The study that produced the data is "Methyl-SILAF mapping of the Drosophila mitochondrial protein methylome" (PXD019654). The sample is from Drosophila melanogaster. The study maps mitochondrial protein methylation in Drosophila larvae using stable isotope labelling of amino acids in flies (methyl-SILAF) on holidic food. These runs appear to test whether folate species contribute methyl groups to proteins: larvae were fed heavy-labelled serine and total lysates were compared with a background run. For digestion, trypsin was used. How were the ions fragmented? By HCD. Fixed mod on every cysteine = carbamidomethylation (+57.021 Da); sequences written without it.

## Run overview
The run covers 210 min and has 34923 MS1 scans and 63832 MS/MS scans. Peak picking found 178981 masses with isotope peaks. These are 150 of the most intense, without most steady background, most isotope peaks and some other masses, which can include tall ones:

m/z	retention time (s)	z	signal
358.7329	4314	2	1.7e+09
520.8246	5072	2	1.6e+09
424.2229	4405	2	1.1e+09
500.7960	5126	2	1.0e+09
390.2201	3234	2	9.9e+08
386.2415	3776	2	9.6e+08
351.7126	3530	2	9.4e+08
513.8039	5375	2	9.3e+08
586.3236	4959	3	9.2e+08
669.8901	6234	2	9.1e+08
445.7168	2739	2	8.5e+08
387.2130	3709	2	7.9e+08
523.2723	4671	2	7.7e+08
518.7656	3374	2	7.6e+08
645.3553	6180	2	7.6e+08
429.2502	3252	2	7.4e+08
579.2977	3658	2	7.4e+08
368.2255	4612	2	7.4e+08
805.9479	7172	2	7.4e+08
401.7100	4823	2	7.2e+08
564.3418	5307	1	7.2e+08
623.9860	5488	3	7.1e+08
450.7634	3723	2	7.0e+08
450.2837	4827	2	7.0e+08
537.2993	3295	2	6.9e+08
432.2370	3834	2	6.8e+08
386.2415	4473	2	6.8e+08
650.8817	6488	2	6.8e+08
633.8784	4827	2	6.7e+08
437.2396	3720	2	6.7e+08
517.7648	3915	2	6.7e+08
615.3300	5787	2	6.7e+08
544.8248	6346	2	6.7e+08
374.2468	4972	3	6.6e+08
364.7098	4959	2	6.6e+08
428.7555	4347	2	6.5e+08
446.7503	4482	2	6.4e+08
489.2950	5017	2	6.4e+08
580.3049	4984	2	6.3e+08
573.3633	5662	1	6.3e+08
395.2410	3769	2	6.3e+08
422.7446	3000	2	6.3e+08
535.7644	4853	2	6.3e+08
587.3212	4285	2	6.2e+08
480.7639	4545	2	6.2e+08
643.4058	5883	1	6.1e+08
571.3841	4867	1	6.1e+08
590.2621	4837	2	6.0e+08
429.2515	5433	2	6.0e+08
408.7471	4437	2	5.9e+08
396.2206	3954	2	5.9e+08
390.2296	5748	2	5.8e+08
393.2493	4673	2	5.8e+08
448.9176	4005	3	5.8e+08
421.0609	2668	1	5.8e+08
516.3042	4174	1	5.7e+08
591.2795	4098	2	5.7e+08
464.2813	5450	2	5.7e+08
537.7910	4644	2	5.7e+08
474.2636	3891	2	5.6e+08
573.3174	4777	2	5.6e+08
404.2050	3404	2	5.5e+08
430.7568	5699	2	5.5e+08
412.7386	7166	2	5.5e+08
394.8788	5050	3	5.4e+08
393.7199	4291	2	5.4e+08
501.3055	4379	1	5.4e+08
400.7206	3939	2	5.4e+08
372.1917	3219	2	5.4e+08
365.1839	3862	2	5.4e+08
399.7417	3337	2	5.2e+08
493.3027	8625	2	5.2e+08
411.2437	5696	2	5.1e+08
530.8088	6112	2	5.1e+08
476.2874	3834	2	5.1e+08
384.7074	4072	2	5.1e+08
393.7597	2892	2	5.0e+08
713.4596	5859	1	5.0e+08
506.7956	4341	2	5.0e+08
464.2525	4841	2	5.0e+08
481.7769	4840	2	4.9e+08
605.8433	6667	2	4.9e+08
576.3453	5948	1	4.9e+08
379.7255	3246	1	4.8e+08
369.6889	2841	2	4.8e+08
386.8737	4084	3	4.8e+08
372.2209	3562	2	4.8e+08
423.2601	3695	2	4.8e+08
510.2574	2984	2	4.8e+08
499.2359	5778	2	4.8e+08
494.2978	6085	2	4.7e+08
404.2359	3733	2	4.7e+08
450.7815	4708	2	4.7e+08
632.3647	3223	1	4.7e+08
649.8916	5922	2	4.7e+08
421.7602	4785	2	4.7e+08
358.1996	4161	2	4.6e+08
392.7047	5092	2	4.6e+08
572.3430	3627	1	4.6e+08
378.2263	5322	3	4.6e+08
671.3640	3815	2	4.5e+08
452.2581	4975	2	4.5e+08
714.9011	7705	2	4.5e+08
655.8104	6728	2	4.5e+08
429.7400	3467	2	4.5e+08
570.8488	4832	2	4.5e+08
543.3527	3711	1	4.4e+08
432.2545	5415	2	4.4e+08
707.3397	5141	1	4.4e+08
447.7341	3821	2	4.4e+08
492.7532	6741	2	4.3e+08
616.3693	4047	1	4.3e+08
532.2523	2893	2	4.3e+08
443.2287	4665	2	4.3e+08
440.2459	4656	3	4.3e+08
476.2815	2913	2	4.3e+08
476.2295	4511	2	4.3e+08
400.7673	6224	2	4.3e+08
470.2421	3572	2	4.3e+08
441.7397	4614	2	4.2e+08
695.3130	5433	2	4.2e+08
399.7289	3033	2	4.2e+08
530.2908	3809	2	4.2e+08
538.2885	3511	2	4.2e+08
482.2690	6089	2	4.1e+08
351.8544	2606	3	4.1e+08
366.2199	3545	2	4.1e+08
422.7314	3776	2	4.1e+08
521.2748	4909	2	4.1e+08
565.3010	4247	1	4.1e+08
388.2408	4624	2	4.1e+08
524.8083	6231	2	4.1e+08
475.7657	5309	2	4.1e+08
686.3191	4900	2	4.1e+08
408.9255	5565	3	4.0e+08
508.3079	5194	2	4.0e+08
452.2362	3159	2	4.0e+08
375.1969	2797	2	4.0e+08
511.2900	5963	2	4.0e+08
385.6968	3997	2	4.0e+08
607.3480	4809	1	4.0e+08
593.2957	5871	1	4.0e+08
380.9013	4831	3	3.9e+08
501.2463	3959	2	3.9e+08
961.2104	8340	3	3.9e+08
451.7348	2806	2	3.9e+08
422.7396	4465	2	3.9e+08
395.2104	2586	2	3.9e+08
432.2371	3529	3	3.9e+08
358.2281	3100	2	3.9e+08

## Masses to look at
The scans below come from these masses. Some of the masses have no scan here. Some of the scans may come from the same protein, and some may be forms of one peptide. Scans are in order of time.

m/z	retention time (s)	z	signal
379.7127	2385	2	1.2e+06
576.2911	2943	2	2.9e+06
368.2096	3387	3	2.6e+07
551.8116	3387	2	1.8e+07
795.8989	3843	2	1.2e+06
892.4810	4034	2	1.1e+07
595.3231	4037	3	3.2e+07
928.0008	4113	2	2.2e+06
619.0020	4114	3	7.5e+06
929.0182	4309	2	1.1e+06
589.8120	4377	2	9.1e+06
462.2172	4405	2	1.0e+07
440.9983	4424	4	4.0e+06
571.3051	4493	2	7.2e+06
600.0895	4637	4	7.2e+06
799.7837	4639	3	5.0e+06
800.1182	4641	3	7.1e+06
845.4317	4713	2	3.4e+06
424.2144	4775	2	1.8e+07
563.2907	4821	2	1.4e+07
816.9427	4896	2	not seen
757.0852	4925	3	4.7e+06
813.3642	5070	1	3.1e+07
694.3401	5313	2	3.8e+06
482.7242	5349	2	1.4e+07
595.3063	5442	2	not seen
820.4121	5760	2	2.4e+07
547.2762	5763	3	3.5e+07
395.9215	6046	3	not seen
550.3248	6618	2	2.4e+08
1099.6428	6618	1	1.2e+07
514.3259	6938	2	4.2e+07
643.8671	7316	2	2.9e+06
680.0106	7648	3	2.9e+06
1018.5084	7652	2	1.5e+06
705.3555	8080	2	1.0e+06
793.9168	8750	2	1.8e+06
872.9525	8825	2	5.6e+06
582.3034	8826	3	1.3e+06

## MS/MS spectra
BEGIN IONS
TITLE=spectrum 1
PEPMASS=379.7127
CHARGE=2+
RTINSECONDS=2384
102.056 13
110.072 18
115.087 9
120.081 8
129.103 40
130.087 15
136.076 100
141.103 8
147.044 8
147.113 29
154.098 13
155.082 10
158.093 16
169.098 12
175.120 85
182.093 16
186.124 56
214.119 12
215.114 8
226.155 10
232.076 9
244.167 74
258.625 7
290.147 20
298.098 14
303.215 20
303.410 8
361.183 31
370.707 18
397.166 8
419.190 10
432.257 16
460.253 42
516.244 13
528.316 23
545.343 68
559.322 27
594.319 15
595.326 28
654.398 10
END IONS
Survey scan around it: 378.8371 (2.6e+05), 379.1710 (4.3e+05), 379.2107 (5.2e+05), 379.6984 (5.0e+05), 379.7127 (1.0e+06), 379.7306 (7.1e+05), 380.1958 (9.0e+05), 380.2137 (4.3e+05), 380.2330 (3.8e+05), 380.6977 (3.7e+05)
Best match: QAVVADR
Reliability: confident
Peaks accounted for:
y1-17 158.093
y1 175.120
b2-18 182.093
y2 290.147
y3 361.183
precursor-18^2 370.707
y4 460.253
y5 559.322

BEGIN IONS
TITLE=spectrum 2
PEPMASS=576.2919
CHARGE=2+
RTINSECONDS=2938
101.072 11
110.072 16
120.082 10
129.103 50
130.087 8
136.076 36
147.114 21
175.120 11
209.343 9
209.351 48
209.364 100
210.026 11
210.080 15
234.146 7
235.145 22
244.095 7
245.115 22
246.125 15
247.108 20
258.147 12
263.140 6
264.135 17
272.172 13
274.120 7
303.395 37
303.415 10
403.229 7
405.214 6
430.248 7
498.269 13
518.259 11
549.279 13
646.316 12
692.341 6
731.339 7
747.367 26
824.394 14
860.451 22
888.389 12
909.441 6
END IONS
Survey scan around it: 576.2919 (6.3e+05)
Best match: QYLTQDQQK
Reliability: confident
Peaks accounted for:
a1 101.072
y1-18 129.103
y1-17 130.087
immonium Y 136.076
y1 147.114
y2-17 258.147
a2 264.135
b2-18 274.120
y3 403.229
b3 405.214
y4 518.259
y5 646.316
b6-18 731.339
y6 747.367
y7 860.451

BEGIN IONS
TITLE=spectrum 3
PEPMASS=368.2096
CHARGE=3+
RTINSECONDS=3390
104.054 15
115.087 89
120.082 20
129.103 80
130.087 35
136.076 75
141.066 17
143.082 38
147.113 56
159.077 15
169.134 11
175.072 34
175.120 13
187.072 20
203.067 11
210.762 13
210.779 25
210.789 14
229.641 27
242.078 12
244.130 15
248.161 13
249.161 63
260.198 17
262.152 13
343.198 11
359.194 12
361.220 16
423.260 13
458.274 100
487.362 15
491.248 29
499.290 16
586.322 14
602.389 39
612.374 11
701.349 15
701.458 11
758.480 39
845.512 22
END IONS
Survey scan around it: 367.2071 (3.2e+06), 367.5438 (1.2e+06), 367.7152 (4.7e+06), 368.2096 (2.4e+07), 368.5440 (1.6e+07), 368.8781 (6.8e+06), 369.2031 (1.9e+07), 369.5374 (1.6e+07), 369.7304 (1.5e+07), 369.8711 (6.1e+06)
Best match: AADSGVDKVIK
Reliability: confident
Peaks accounted for:
a2 115.087
y1-18 129.103
y1-17 130.087
b2 143.082
y1 147.113
SGV internal 244.130
y2 260.198
VDK internal 343.198
y8^2 423.260
y4 487.362
y5 602.389
y6 701.458
y7 758.480
y8 845.512

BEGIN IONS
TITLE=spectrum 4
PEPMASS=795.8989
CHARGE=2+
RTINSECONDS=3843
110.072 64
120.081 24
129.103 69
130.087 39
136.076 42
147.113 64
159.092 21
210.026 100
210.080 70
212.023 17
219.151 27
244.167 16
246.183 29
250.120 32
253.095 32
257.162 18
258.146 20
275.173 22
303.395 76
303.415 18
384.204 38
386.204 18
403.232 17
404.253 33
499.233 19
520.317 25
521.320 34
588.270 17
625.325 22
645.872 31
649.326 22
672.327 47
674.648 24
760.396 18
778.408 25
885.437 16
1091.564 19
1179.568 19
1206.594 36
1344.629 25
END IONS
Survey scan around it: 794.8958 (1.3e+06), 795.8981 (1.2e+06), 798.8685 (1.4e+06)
Best match: FVHDKQEWDSAVK with an M+2 precursor
Reliability: fairly confident
Peaks accounted for:
immonium H 110.072
immonium F 120.081
y1-18 129.103
y1-17 130.087
y1 147.113
immonium W 159.092
a2 219.151
y2 246.183
SAV internal 258.146
b3 384.204
KQE internal 386.204
y4 404.253
b4 499.233

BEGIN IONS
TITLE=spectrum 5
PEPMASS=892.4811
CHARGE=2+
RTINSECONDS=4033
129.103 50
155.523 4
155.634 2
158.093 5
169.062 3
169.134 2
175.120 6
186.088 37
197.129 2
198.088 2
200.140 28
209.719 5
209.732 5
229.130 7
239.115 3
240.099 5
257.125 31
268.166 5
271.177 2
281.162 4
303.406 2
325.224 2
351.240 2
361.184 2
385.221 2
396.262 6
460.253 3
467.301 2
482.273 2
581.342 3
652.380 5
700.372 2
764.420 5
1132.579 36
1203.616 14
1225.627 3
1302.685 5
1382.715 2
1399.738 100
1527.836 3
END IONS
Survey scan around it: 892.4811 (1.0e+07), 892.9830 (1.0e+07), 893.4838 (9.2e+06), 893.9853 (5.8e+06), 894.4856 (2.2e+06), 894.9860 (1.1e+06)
Against scan 1, the neutral mass is about 1025.54 Da heavier. Recurring here: scan 1's y1, y3 and y4.
Best match: NAAKPVAPYNQAVVADR
Reliability: confident
Peaks accounted for:
a2 158.093
b2-17 169.062
PV-28 internal 169.134
y1 175.120
b2 186.088
PV internal 197.129
AK internal 200.140
a3 229.130
b3-18 239.115
b3-17 240.099
b3 257.125
PVA internal 268.166
AAK internal 271.177
KPV internal 325.224
y3 361.184
b4 385.221
AKPV internal 396.262
y4 460.253
b5 482.273
b6 581.342
b7 652.380
y13^2 700.372
y14^2 764.420
y10 1132.579
y11 1203.616
b12 1225.627
y12 1302.685
y13-17 1382.715
y13 1399.738
y14 1527.836

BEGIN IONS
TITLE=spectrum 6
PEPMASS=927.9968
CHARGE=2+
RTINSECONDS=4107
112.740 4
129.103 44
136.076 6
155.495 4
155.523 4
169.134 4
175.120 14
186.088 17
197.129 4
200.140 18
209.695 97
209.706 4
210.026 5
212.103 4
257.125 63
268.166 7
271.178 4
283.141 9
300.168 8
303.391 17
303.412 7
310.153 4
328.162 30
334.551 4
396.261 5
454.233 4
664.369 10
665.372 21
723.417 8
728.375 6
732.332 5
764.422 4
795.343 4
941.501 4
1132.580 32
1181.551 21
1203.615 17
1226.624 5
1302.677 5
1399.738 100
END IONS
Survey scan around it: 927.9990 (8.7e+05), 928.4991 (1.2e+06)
Compared with scan 5, this peptide measures about 71.03 Da heavier. Recurring here: that scan's y1, y10, y11, y12, y13 and y14^2. Shifted by that mass: scan 5's b2 to 257.125 (b3 here), b3 to 328.162 (b4 here), b7 to 723.417 (b8 here).
Best match: ANAAKPVAPYNQAVVADR
Reliability: fairly confident
Peaks accounted for:
immonium Y 136.076
PV-28 internal 169.134
y1 175.120
b2 186.088
PV internal 197.129
AK internal 200.140
b3 257.125
PVA internal 268.166
AAK internal 271.178
a4 300.168
b4-18 310.153
b4 328.162
AKPV internal 396.261
b8 723.417
y14^2 764.422
y10 1132.580
y11 1203.615
y12 1302.677
y13 1399.738

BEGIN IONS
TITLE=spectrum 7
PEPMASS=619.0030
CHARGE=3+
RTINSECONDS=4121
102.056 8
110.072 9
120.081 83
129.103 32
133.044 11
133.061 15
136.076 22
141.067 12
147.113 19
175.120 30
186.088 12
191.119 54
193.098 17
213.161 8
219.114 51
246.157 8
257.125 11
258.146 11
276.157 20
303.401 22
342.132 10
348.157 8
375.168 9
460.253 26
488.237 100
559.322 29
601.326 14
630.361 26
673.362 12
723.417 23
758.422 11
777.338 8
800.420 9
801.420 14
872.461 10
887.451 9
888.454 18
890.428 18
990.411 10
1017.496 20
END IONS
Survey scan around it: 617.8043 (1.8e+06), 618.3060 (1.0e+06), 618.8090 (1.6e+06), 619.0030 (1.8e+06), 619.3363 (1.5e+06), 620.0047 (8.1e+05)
Same neutral mass as scan 6, in a different charge state and at about the same time. The peaks in common include scan 6's b2, b3, b8 and y1.
Best match: ANAAKPVAPYNQAVVADR
Reliability: confident
Peaks accounted for:
immonium Y 136.076
y1 175.120
b2 186.088
b3 257.125
PYN internal 375.168
y4 460.253
y5 559.322
y6 630.361
b8 723.417
y7 758.422
y8 872.461

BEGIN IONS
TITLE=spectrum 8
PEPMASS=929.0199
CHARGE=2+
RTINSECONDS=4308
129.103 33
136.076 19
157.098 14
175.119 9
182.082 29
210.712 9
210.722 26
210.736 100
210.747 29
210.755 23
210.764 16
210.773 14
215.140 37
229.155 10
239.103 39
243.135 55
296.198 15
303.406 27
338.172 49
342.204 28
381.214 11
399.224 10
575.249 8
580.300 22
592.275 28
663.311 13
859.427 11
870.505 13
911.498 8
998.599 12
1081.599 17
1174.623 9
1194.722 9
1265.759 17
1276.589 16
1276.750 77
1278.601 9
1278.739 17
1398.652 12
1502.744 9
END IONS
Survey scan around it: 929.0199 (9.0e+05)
Best match: KLISTANAAKPVAPYNQA
Reliability: fairly confident
Peaks accounted for:
immonium Y 136.076
y5-17 575.249
y5 592.275
y6 663.311
y8 859.427
b9 870.505
b10 998.599
b12 1194.722
b13 1265.759

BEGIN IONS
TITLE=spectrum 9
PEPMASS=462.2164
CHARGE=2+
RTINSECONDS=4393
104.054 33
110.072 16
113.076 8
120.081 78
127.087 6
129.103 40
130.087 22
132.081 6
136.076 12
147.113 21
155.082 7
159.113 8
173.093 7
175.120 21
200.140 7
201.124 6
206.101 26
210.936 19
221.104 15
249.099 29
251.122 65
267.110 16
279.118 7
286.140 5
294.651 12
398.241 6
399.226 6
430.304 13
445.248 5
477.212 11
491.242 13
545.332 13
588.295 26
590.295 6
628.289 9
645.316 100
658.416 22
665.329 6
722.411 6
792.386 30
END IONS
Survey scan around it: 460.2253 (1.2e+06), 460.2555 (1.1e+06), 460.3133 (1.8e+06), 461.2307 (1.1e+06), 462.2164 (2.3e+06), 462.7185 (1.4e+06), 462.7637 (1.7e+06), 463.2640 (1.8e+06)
Best match: MFGPGQMR
Reliability: confident
Peaks accounted for:
immonium M 104.054
immonium F 120.081
GP-28 internal 127.087
GP internal 155.082
y1 175.120
a2 251.122
b2 279.118
y5-17^2 286.140
y5^2 294.651
y4 491.242
y5 588.295
y6-17 628.289
y6 645.316
y7 792.386

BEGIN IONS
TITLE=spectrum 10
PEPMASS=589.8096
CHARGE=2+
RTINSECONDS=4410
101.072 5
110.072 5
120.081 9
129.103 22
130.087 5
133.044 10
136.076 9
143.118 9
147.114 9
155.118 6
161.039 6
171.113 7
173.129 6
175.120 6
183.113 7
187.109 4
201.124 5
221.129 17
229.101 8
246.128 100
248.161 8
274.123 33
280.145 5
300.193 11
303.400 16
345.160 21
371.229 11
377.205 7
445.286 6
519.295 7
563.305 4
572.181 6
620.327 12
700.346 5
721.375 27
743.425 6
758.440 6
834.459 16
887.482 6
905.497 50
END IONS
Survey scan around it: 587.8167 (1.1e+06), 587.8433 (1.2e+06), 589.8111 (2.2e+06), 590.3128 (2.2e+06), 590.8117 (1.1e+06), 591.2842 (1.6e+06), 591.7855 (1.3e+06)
Best match: CIALTGSVETK
Reliability: confident
Peaks accounted for:
y1-18 129.103
y1-17 130.087
a1 133.044
y1 147.114
SV internal 187.109
a2 246.128
y2 248.161
b2 274.123
b3 345.160
y3 377.205
y5 563.305
y6 620.327
y7 721.375
y8 834.459
y9-18 887.482
y9 905.497

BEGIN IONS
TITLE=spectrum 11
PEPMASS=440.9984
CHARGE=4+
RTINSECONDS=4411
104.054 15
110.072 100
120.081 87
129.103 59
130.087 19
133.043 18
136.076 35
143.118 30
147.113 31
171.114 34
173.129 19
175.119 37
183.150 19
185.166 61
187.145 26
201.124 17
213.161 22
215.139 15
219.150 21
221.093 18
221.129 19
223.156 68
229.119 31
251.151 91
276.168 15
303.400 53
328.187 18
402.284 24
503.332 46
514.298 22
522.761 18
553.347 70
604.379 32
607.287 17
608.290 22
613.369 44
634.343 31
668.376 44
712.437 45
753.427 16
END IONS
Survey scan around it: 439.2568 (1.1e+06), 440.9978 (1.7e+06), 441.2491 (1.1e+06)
Best match: HLPTLTHDELTTVRK
Reliability: fairly confident
Peaks accounted for:
immonium H 110.072
y1-18 129.103
y1-17 130.087
y1 147.113
a2 223.156
b2 251.151
y3 402.284
y4 503.332
b9^2 522.761
y5 604.379

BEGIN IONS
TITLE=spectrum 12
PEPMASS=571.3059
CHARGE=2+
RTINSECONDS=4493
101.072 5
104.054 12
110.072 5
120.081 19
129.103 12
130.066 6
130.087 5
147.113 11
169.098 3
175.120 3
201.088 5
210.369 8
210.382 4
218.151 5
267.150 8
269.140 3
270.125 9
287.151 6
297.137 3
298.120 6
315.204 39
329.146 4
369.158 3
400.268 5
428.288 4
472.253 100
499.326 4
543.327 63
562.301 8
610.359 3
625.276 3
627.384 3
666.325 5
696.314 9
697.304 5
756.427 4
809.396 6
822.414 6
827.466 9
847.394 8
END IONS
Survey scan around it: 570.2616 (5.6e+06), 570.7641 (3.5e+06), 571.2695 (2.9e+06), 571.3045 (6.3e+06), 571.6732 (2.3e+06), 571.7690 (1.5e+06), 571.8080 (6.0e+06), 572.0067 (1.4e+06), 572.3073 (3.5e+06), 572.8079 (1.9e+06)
Best match: QWAEQALPAK
Reliability: confident
Peaks accounted for:
a1 101.072
y1-18 129.103
y1-17 130.087
y1 147.113
y2 218.151
a2 287.151
b2-18 297.137
b2-17 298.120
y3 315.204
AEQ internal 329.146
b3-17 369.158
y4 428.288
y5 499.326
precursor-18^2 562.301
y6-17 610.359
b5-18 625.276
y6 627.384
b6-18 696.314
y7 756.427
b7-18 809.396
y8 827.466

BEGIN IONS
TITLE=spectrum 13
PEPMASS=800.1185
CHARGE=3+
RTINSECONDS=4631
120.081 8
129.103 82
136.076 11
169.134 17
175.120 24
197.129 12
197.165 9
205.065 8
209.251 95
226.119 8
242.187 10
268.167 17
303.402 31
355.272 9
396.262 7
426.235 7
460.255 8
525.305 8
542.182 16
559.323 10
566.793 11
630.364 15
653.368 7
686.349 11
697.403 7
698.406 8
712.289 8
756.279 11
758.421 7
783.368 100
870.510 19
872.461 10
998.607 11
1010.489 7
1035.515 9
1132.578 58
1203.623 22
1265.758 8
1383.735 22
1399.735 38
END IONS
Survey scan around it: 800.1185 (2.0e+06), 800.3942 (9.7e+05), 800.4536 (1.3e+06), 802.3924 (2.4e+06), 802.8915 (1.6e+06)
Best match: KLISTANAAKPVAPYNQAVVADR with an M+1 precursor
Reliability: confident
Peaks accounted for:
immonium Y 136.076
b3-18^2 169.134
y1 175.120
b2 242.187
PVA internal 268.167
b3 355.272
AKPV internal 396.262
y4 460.255
y5 559.323
y10^2 566.793
y6 630.364
y7 758.421
b9 870.510
y8 872.461
b10 998.607
y9 1035.515
y10 1132.578
y11 1203.623
b13 1265.758
y13 1399.735

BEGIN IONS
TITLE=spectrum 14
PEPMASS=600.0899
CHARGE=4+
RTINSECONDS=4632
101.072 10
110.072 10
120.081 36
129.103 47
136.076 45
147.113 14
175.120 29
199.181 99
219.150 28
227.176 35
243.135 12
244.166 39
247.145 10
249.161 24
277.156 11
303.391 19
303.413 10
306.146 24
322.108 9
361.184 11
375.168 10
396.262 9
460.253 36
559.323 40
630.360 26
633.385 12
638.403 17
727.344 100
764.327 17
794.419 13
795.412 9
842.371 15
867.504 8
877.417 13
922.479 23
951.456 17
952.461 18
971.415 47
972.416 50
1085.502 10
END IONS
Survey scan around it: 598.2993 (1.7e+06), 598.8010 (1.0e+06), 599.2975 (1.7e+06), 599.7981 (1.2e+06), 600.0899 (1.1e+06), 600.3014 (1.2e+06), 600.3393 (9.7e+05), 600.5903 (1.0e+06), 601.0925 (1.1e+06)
Against scan 7, the neutral mass is about 542.34 Da heavier. The peaks in common include scan 7's y1, y4, y5 and y6.
Best match: KLISTANAAKPVAPYNQAVVADR
Reliability: fairly confident
Peaks accounted for:
immonium Q 101.072
immonium Y 136.076
y1 175.120
y3 361.184
y4 460.253
y5 559.323
y6 630.360
b13^2 633.385

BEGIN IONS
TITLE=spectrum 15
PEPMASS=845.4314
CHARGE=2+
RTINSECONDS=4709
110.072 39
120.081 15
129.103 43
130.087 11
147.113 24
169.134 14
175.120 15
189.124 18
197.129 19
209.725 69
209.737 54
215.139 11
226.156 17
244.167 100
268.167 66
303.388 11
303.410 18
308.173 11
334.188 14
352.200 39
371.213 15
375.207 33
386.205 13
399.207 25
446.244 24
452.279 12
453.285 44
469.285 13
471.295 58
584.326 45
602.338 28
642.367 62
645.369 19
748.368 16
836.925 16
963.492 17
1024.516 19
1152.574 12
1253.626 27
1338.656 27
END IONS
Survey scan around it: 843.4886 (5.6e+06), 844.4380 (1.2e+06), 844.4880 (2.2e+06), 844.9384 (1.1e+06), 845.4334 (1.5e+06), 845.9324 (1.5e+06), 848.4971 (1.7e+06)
Best match: ITHWQYLTQDQQK with an M+1 precursor
Reliability: tentative
Peaks accounted for:
immonium H 110.072
y1-18 129.103
y1-17 130.087
y1 147.113
b2-18 197.129
b2 215.139
b3-18 334.188
b3 352.200
y3-17 386.205

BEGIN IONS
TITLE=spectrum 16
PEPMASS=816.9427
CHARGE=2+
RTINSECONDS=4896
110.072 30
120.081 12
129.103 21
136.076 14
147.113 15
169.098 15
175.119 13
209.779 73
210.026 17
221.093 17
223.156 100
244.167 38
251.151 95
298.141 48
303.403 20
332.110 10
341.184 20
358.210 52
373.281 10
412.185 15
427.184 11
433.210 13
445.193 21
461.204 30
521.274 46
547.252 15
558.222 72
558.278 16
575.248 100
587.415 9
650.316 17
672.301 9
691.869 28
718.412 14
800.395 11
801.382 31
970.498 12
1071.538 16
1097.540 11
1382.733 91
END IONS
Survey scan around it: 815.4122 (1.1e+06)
Best match: HLPTLTHDELTTVR
Reliability: fairly confident
Peaks accounted for:
immonium H 110.072
y1 175.119
a2 223.156
b2 251.151
y3-17 358.210
y12^2 691.869
y6 718.412
y8 970.498
y9 1071.538
y12 1382.733

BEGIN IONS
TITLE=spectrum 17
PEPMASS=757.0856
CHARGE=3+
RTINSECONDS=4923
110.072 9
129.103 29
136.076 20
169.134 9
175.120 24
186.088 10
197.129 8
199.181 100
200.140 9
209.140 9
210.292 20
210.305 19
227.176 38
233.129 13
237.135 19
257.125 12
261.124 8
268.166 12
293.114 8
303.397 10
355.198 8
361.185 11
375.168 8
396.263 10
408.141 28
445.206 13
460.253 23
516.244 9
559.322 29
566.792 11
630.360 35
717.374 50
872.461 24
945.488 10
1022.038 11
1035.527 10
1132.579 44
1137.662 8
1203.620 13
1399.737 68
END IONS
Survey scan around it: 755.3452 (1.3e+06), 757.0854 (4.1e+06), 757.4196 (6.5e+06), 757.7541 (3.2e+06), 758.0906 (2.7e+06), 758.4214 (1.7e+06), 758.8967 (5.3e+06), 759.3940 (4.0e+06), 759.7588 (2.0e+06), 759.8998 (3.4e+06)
Compared with scan 14, this peptide measures about 128.10 Da lighter. Recurring here: that scan's y1, y3, y4, y5 and y6.
Best match: LISTANAAKPVAPYNQAVVADR
Reliability: confident
Peaks accounted for:
immonium Y 136.076
PV-28 internal 169.134
y1 175.120
AN internal 186.088
PV internal 197.129
a2 199.181
AK internal 200.140
b2 227.176
PY-28 internal 233.129
ANA internal 257.125
PY internal 261.124
PVA internal 268.166
y3 361.185
PYN internal 375.168
AKPV internal 396.263
y4 460.253
y5 559.322
y10^2 566.792
y6 630.360
y8 872.461
y20^2 1022.038
y9 1035.527
y10 1132.579
b12 1137.662
y11 1203.620
y13 1399.737

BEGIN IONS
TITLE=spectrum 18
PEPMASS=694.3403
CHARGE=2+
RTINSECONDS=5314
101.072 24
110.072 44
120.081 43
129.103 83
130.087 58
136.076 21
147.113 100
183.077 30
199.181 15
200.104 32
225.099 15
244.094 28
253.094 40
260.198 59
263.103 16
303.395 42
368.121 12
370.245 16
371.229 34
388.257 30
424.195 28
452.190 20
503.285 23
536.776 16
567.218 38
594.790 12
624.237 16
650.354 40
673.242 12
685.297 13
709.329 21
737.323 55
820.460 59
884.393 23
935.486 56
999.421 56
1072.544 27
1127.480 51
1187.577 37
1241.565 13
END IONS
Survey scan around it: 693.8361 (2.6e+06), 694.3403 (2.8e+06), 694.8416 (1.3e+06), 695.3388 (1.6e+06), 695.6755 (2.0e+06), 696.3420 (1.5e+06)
Best match: AQDHDGIFDQLK with an M+1 precursor
Reliability: confident
Peaks accounted for:
immonium Q 101.072
immonium H 110.072
immonium F 120.081
y1-18 129.103
y1-17 130.087
y1 147.113
b2-17 183.077
b2 200.104
DH-28 internal 225.099
QD internal 244.094
DH internal 253.094
y2 260.198
FD internal 263.103
DHD internal 368.121
y3-18 370.245
y3-17 371.229
y3 388.257
a4 424.195
b4 452.190
y4 503.285
y9^2 536.776
b5 567.218
b6 624.237
y5 650.354
a7 709.329
b7 737.323
y7 820.460
b8 884.393
y8 935.486
b9 999.421
y9 1072.544
b10 1127.480
y10 1187.577

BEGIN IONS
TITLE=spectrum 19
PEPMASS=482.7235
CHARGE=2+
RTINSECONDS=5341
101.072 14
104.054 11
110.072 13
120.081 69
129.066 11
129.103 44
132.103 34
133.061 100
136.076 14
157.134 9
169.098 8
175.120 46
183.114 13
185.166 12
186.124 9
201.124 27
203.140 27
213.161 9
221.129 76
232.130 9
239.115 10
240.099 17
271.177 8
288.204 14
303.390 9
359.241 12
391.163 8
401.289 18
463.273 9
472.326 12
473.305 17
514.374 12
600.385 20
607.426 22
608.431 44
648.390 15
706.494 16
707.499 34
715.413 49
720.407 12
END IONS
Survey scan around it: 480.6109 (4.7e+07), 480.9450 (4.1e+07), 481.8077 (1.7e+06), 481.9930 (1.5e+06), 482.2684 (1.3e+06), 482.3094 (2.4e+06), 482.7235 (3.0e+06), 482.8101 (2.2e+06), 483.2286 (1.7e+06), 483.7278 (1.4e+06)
Best match: DLNDFGAVN
Reliability: doubtful
Peaks accounted for:
immonium F 120.081
y1 133.061
a2 201.124
y2 232.130
DFGA internal 391.163

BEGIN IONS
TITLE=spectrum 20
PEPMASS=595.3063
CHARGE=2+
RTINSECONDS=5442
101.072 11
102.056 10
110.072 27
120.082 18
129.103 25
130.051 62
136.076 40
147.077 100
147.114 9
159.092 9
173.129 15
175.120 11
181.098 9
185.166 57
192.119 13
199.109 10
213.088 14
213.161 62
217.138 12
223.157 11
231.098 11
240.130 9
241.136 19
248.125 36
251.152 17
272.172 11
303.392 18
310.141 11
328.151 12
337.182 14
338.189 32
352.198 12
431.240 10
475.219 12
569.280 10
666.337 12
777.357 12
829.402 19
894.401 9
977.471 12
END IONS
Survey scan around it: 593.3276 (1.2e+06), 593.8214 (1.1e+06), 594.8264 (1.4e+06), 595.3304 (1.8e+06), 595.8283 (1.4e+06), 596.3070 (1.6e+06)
Best match: ITHWQYLTQ
Reliability: confident
Peaks accounted for:
immonium Q 101.072
immonium H 110.072
y1-17 130.051
immonium Y 136.076
y1 147.077
immonium W 159.092
y2-17 231.098
y2 248.125
b3 352.198
b5 666.337
b6 829.402

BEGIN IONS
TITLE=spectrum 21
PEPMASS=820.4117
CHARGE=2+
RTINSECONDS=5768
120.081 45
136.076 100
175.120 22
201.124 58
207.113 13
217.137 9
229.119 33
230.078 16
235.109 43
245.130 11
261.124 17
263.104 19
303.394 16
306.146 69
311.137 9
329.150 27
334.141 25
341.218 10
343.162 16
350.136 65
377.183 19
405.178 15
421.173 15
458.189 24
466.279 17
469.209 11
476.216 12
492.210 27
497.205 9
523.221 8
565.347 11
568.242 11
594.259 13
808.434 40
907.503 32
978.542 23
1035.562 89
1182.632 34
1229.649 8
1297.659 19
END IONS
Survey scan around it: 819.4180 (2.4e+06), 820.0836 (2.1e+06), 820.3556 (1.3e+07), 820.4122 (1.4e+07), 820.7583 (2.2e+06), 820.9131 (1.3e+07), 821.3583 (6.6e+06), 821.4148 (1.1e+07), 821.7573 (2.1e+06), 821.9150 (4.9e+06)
Best match: DLNDFGAVNEVYKR
Reliability: confident
Peaks accounted for:
immonium F 120.081
immonium Y 136.076
y1 175.120
a2 201.124
b2 229.119
ND internal 230.078
DF-28 internal 235.109
DF internal 263.104
b3 343.162
b4 458.189
y3 466.279
y4 565.347
y6 808.434
y7 907.503
y8 978.542
y9 1035.562
y10 1182.632
y11 1297.659

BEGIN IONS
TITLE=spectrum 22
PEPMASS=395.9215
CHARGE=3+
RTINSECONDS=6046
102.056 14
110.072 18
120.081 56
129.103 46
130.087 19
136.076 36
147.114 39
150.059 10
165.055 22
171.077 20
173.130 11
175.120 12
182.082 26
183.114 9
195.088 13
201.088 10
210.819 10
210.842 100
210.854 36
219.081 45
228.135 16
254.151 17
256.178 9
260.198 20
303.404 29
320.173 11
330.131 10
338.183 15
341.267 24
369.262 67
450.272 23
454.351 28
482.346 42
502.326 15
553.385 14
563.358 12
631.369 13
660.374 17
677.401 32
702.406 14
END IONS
Best match: RVLLAEELIK with an M+2 precursor
Reliability: confident
Peaks accounted for:
immonium E 102.056
y1-18 129.103
y1-17 130.087
y1 147.114
b2 256.178
y2 260.198
AEE internal 330.131
a3 341.267
b3 369.262
a4 454.351
b4 482.346
y4 502.326
b5 553.385
y5 631.369
y6 702.406

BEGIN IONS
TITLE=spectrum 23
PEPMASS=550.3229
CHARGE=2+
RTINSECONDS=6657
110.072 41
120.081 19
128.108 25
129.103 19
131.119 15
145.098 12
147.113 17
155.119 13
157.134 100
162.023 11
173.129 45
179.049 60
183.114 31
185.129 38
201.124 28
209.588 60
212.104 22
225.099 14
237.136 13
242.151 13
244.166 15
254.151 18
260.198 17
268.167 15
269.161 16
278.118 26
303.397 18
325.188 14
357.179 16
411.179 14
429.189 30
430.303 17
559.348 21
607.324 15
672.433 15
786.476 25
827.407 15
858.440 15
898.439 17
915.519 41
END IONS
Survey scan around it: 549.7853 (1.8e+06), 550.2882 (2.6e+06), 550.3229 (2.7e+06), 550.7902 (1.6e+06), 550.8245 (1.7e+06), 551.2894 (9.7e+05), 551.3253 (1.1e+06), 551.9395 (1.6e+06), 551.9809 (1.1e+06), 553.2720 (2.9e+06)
Best match: ALENLEAVLK
Reliability: confident
Peaks accounted for:
y1-18 129.103
y1 147.113
a2 157.134
b2 185.129
y2 260.198
LEN internal 357.179
y4 430.303
y5 559.348
y6 672.433
y7 786.476
y8 915.519

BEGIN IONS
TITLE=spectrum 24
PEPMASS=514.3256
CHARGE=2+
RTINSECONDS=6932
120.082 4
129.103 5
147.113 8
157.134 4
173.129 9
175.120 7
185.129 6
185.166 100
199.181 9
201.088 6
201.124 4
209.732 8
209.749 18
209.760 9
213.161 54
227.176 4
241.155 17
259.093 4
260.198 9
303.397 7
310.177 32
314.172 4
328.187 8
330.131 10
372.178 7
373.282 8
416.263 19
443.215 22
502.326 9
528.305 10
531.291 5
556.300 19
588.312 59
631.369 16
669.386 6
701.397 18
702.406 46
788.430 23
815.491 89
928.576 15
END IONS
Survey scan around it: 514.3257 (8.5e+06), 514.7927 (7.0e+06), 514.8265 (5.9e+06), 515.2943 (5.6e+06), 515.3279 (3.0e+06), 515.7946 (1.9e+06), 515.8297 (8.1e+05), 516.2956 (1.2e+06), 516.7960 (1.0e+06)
Best match: VLLAEELIK
Reliability: confident
Peaks accounted for:
y1-18 129.103
y1 147.113
LA-28 internal 157.134
LA internal 185.129
a2 185.166
LL-28 internal 199.181
AE internal 201.088
b2 213.161
LL internal 227.176
EE internal 259.093
y2 260.198
LAE internal 314.172
AEE internal 330.131
EEL internal 372.178
y3 373.282
LAEE internal 443.215
y4 502.326
y5 631.369
y6 702.406
y7 815.491
y8 928.576

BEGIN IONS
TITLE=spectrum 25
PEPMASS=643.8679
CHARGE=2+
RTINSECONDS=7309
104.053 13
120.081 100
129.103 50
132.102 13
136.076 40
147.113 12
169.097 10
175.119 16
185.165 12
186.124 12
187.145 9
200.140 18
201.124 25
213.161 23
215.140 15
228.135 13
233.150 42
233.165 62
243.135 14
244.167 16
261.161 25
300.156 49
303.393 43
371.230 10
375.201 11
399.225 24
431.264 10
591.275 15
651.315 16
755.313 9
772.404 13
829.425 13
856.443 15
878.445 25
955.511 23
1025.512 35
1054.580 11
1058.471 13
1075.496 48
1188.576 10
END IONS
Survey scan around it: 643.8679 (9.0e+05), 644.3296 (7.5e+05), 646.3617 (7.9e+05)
Best match: AKGEILDEVVTL
Reliability: fairly confident
Peaks accounted for:
y1 132.102
b2 200.140
y2-18 215.140
y2 233.150
b8 856.443
b9 955.511
b10 1054.580

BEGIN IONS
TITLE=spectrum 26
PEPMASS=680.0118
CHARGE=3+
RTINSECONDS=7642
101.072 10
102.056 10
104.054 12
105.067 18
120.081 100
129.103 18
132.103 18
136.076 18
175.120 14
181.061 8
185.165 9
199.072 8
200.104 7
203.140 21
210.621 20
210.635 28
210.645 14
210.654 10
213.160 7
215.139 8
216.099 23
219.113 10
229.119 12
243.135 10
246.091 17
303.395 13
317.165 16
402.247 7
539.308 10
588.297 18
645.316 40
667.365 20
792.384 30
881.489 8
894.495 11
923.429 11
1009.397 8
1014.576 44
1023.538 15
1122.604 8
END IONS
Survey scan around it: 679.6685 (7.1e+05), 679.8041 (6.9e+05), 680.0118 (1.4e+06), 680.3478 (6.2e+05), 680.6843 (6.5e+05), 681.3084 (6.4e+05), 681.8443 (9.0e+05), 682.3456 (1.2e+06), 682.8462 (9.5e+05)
Best match: LVQTEETLAQMFGPGQMR with an M+2 precursor
Reliability: fairly confident
Peaks accounted for:
immonium Q 101.072
immonium E 102.056
immonium M 104.054
immonium F 120.081
y1 175.120
a2 185.165
b2 213.160
y5 588.297
y6 645.316
y7 792.384
y8 923.429

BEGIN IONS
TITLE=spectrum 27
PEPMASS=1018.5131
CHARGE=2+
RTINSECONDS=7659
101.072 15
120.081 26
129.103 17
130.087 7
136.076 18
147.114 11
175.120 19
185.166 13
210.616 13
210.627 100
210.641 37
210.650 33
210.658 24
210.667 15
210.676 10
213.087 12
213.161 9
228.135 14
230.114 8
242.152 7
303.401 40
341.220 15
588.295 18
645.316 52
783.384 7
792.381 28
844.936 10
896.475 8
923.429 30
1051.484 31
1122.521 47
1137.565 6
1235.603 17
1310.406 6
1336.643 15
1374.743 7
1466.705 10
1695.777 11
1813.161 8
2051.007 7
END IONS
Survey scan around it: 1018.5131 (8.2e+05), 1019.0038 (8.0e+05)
Compared with scan 9, this peptide measures about 1112.59 Da heavier. Recurring here: scan 9's y1, y5, y6 and y7.
Best match: LVQTEETLAQMFGPGQMR
Reliability: fairly confident
Peaks accounted for:
immonium Q 101.072
immonium F 120.081
y1 175.120
a2 185.166
b2 213.161
VQ internal 228.135
QT internal 230.114
b3 341.220
y5 588.295
y6 645.316
b7-18 783.384
y7 792.381
b8-18 896.475
y8 923.429
y9 1051.484
y10 1122.521
y11 1235.603
y12 1336.643
y15 1695.777

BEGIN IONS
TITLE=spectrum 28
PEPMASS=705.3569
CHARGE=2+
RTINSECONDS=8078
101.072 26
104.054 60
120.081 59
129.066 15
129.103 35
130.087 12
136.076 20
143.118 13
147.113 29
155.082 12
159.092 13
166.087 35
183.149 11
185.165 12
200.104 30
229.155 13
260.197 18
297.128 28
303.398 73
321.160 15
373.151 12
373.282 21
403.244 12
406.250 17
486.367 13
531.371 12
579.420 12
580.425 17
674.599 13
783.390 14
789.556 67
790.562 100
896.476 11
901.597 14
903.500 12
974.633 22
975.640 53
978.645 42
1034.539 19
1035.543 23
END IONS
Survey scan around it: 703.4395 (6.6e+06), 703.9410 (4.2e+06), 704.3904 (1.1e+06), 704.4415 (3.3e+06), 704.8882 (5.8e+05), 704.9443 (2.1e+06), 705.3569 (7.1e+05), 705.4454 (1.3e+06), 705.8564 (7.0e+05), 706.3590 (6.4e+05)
Best match: LVQTEETLAQMF
Reliability: tentative
Peaks accounted for:
immonium Q 101.072
immonium M 104.054
immonium F 120.081
y1 166.087
a2 185.165
y2 297.128
b7-18 783.390
b8-18 896.476

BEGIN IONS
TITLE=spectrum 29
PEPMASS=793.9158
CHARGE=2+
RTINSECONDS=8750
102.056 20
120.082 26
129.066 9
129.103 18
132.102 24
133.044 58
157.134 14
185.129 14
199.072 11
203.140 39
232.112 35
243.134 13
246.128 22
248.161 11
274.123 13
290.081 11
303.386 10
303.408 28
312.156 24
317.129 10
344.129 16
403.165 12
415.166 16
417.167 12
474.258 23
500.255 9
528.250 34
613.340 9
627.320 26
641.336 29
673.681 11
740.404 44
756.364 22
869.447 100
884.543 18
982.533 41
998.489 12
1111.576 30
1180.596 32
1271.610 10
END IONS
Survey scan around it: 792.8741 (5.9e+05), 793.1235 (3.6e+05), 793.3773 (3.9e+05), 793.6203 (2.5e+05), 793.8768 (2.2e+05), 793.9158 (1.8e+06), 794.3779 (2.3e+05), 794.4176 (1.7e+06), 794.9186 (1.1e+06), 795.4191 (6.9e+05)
Best match: LPMDALVEIECIAL
Reliability: confident
Peaks accounted for:
immonium E 102.056
y1 132.102
immonium C(cam) 133.044
y2-18 185.129
y2 203.140
PMD internal 344.129
IEC internal 403.165
PMDA internal 415.166
a5 500.255
b5 528.250
a6 613.340
PMDALV internal 627.320
b6 641.336
b7 740.404
b8 869.447
b9 982.533
b10 1111.576
b11 1271.610

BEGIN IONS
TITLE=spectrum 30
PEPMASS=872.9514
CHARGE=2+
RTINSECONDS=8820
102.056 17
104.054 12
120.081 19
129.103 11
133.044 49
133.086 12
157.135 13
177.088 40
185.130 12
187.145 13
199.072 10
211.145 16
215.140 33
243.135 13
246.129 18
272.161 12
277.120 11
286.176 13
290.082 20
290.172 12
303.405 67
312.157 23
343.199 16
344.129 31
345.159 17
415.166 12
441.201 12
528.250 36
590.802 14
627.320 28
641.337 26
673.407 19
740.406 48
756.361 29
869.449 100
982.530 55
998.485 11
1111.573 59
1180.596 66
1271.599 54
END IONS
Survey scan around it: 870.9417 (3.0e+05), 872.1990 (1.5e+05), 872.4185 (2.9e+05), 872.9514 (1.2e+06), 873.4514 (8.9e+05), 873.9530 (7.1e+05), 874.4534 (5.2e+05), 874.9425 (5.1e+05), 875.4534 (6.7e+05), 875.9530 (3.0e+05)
Compared with scan 29, this peptide measures about 158.07 Da heavier. The peaks in common include scan 29's b5, b6, b7, b8, b9, b10 and b11. Shifted by that mass: that scan's y1 to 290.172 (y3 here).
Best match: LPMDALVEIECIALTG
Reliability: confident
Peaks accounted for:
immonium E 102.056
immonium M 104.054
immonium C(cam) 133.044
AL-28 internal 157.135
y2 177.088
AL internal 185.130
LT-28 internal 187.145
b2 211.145
LT internal 215.140
EI internal 243.135
y3-18 272.161
ALT internal 286.176
EC internal 290.082
y3 290.172
y4-18 343.199
PMD internal 344.129
CIA internal 345.159
PMDA internal 415.166
b5 528.250
PMDALV internal 627.320
b6 641.337
b7 740.406
b8 869.449
b9 982.530
b10 1111.573
b11 1271.599

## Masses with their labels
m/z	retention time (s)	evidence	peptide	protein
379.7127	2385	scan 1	QAVVADR	UK114
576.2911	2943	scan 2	QYLTQDQQK	opa1-like-RA
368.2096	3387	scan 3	AADSGVDKVIK	UK114
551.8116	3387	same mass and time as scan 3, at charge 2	AADSGVDKVIK	UK114
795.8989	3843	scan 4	FVHDKQEWDSAVK with an M+2 precursor	opa1-like-RA
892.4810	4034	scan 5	NAAKPVAPYNQAVVADR	UK114
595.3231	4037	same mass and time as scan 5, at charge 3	NAAKPVAPYNQAVVADR	UK114
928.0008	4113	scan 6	ANAAKPVAPYNQAVVADR	UK114
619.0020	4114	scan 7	ANAAKPVAPYNQAVVADR	UK114
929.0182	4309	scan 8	KLISTANAAKPVAPYNQA	UK114
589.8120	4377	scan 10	CIALTGSVETK	UK114
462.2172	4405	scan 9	MFGPGQMR	opa1-like-RA
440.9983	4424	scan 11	HLPTLTHDELTTVRK	opa1-like-RA
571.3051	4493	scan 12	QWAEQALPAK	opa1-like-RA
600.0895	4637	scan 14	KLISTANAAKPVAPYNQAVVADR	UK114
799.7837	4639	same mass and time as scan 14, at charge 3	KLISTANAAKPVAPYNQAVVADR	UK114
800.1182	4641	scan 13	KLISTANAAKPVAPYNQAVVADR with an M+1 precursor	UK114
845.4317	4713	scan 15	ITHWQYLTQDQQK with an M+1 precursor (only a guess)	opa1-like-RA, if the peptide is right
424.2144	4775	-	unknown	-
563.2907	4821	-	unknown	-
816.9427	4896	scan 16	HLPTLTHDELTTVR	opa1-like-RA
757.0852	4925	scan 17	LISTANAAKPVAPYNQAVVADR	UK114
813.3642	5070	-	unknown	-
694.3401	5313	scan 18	AQDHDGIFDQLK with an M+1 precursor	opa1-like-RA
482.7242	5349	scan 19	DLNDFGAVN (only a guess)	UK114, if the peptide is right
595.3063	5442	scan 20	ITHWQYLTQ	opa1-like-RA
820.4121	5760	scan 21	DLNDFGAVNEVYKR	UK114
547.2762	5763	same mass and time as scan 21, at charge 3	DLNDFGAVNEVYKR	UK114
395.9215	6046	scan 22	RVLLAEELIK with an M+2 precursor	opa1-like-RA
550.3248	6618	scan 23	ALENLEAVLK	UK114
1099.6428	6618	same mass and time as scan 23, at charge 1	ALENLEAVLK	UK114
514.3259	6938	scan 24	VLLAEELIK	opa1-like-RA
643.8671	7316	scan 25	AKGEILDEVVTL	opa1-like-RA
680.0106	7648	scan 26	LVQTEETLAQMFGPGQMR with an M+2 precursor	opa1-like-RA
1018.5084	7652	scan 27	LVQTEETLAQMFGPGQMR	opa1-like-RA
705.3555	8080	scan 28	LVQTEETLAQMF (uncertain)	opa1-like-RA, if the peptide is right
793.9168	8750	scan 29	LPMDALVEIECIAL	UK114
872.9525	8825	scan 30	LPMDALVEIECIALTG	UK114
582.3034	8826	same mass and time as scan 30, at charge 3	LPMDALVEIECIALTG	UK114

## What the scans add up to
- Scans 1, 3, 5, 6, 7, 8, 10, 13, 14, 17, 21, 23, 29 and 30: 12 peptides of RutC family protein UK114 (UK114, Q9V3W0). These scans cover residues 7-29, 58-78, 85-98 and 115-135 of its 138 residues. Scan 19 may belong here too.
- Scans 2, 4, 9, 11, 12, 16, 18, 20, 22, 24, 25, 26 and 27: 12 peptides of Dynamin-like GTPase OPA1, mitochondrial (opa1-like-RA, E8NH94). These scans cover residues 608-619, 667-676, 699-710, 743-755, 765-782, 784-796, 814-828 and 941-950 of its 969 residues. Scans 15 and 28 may belong here too.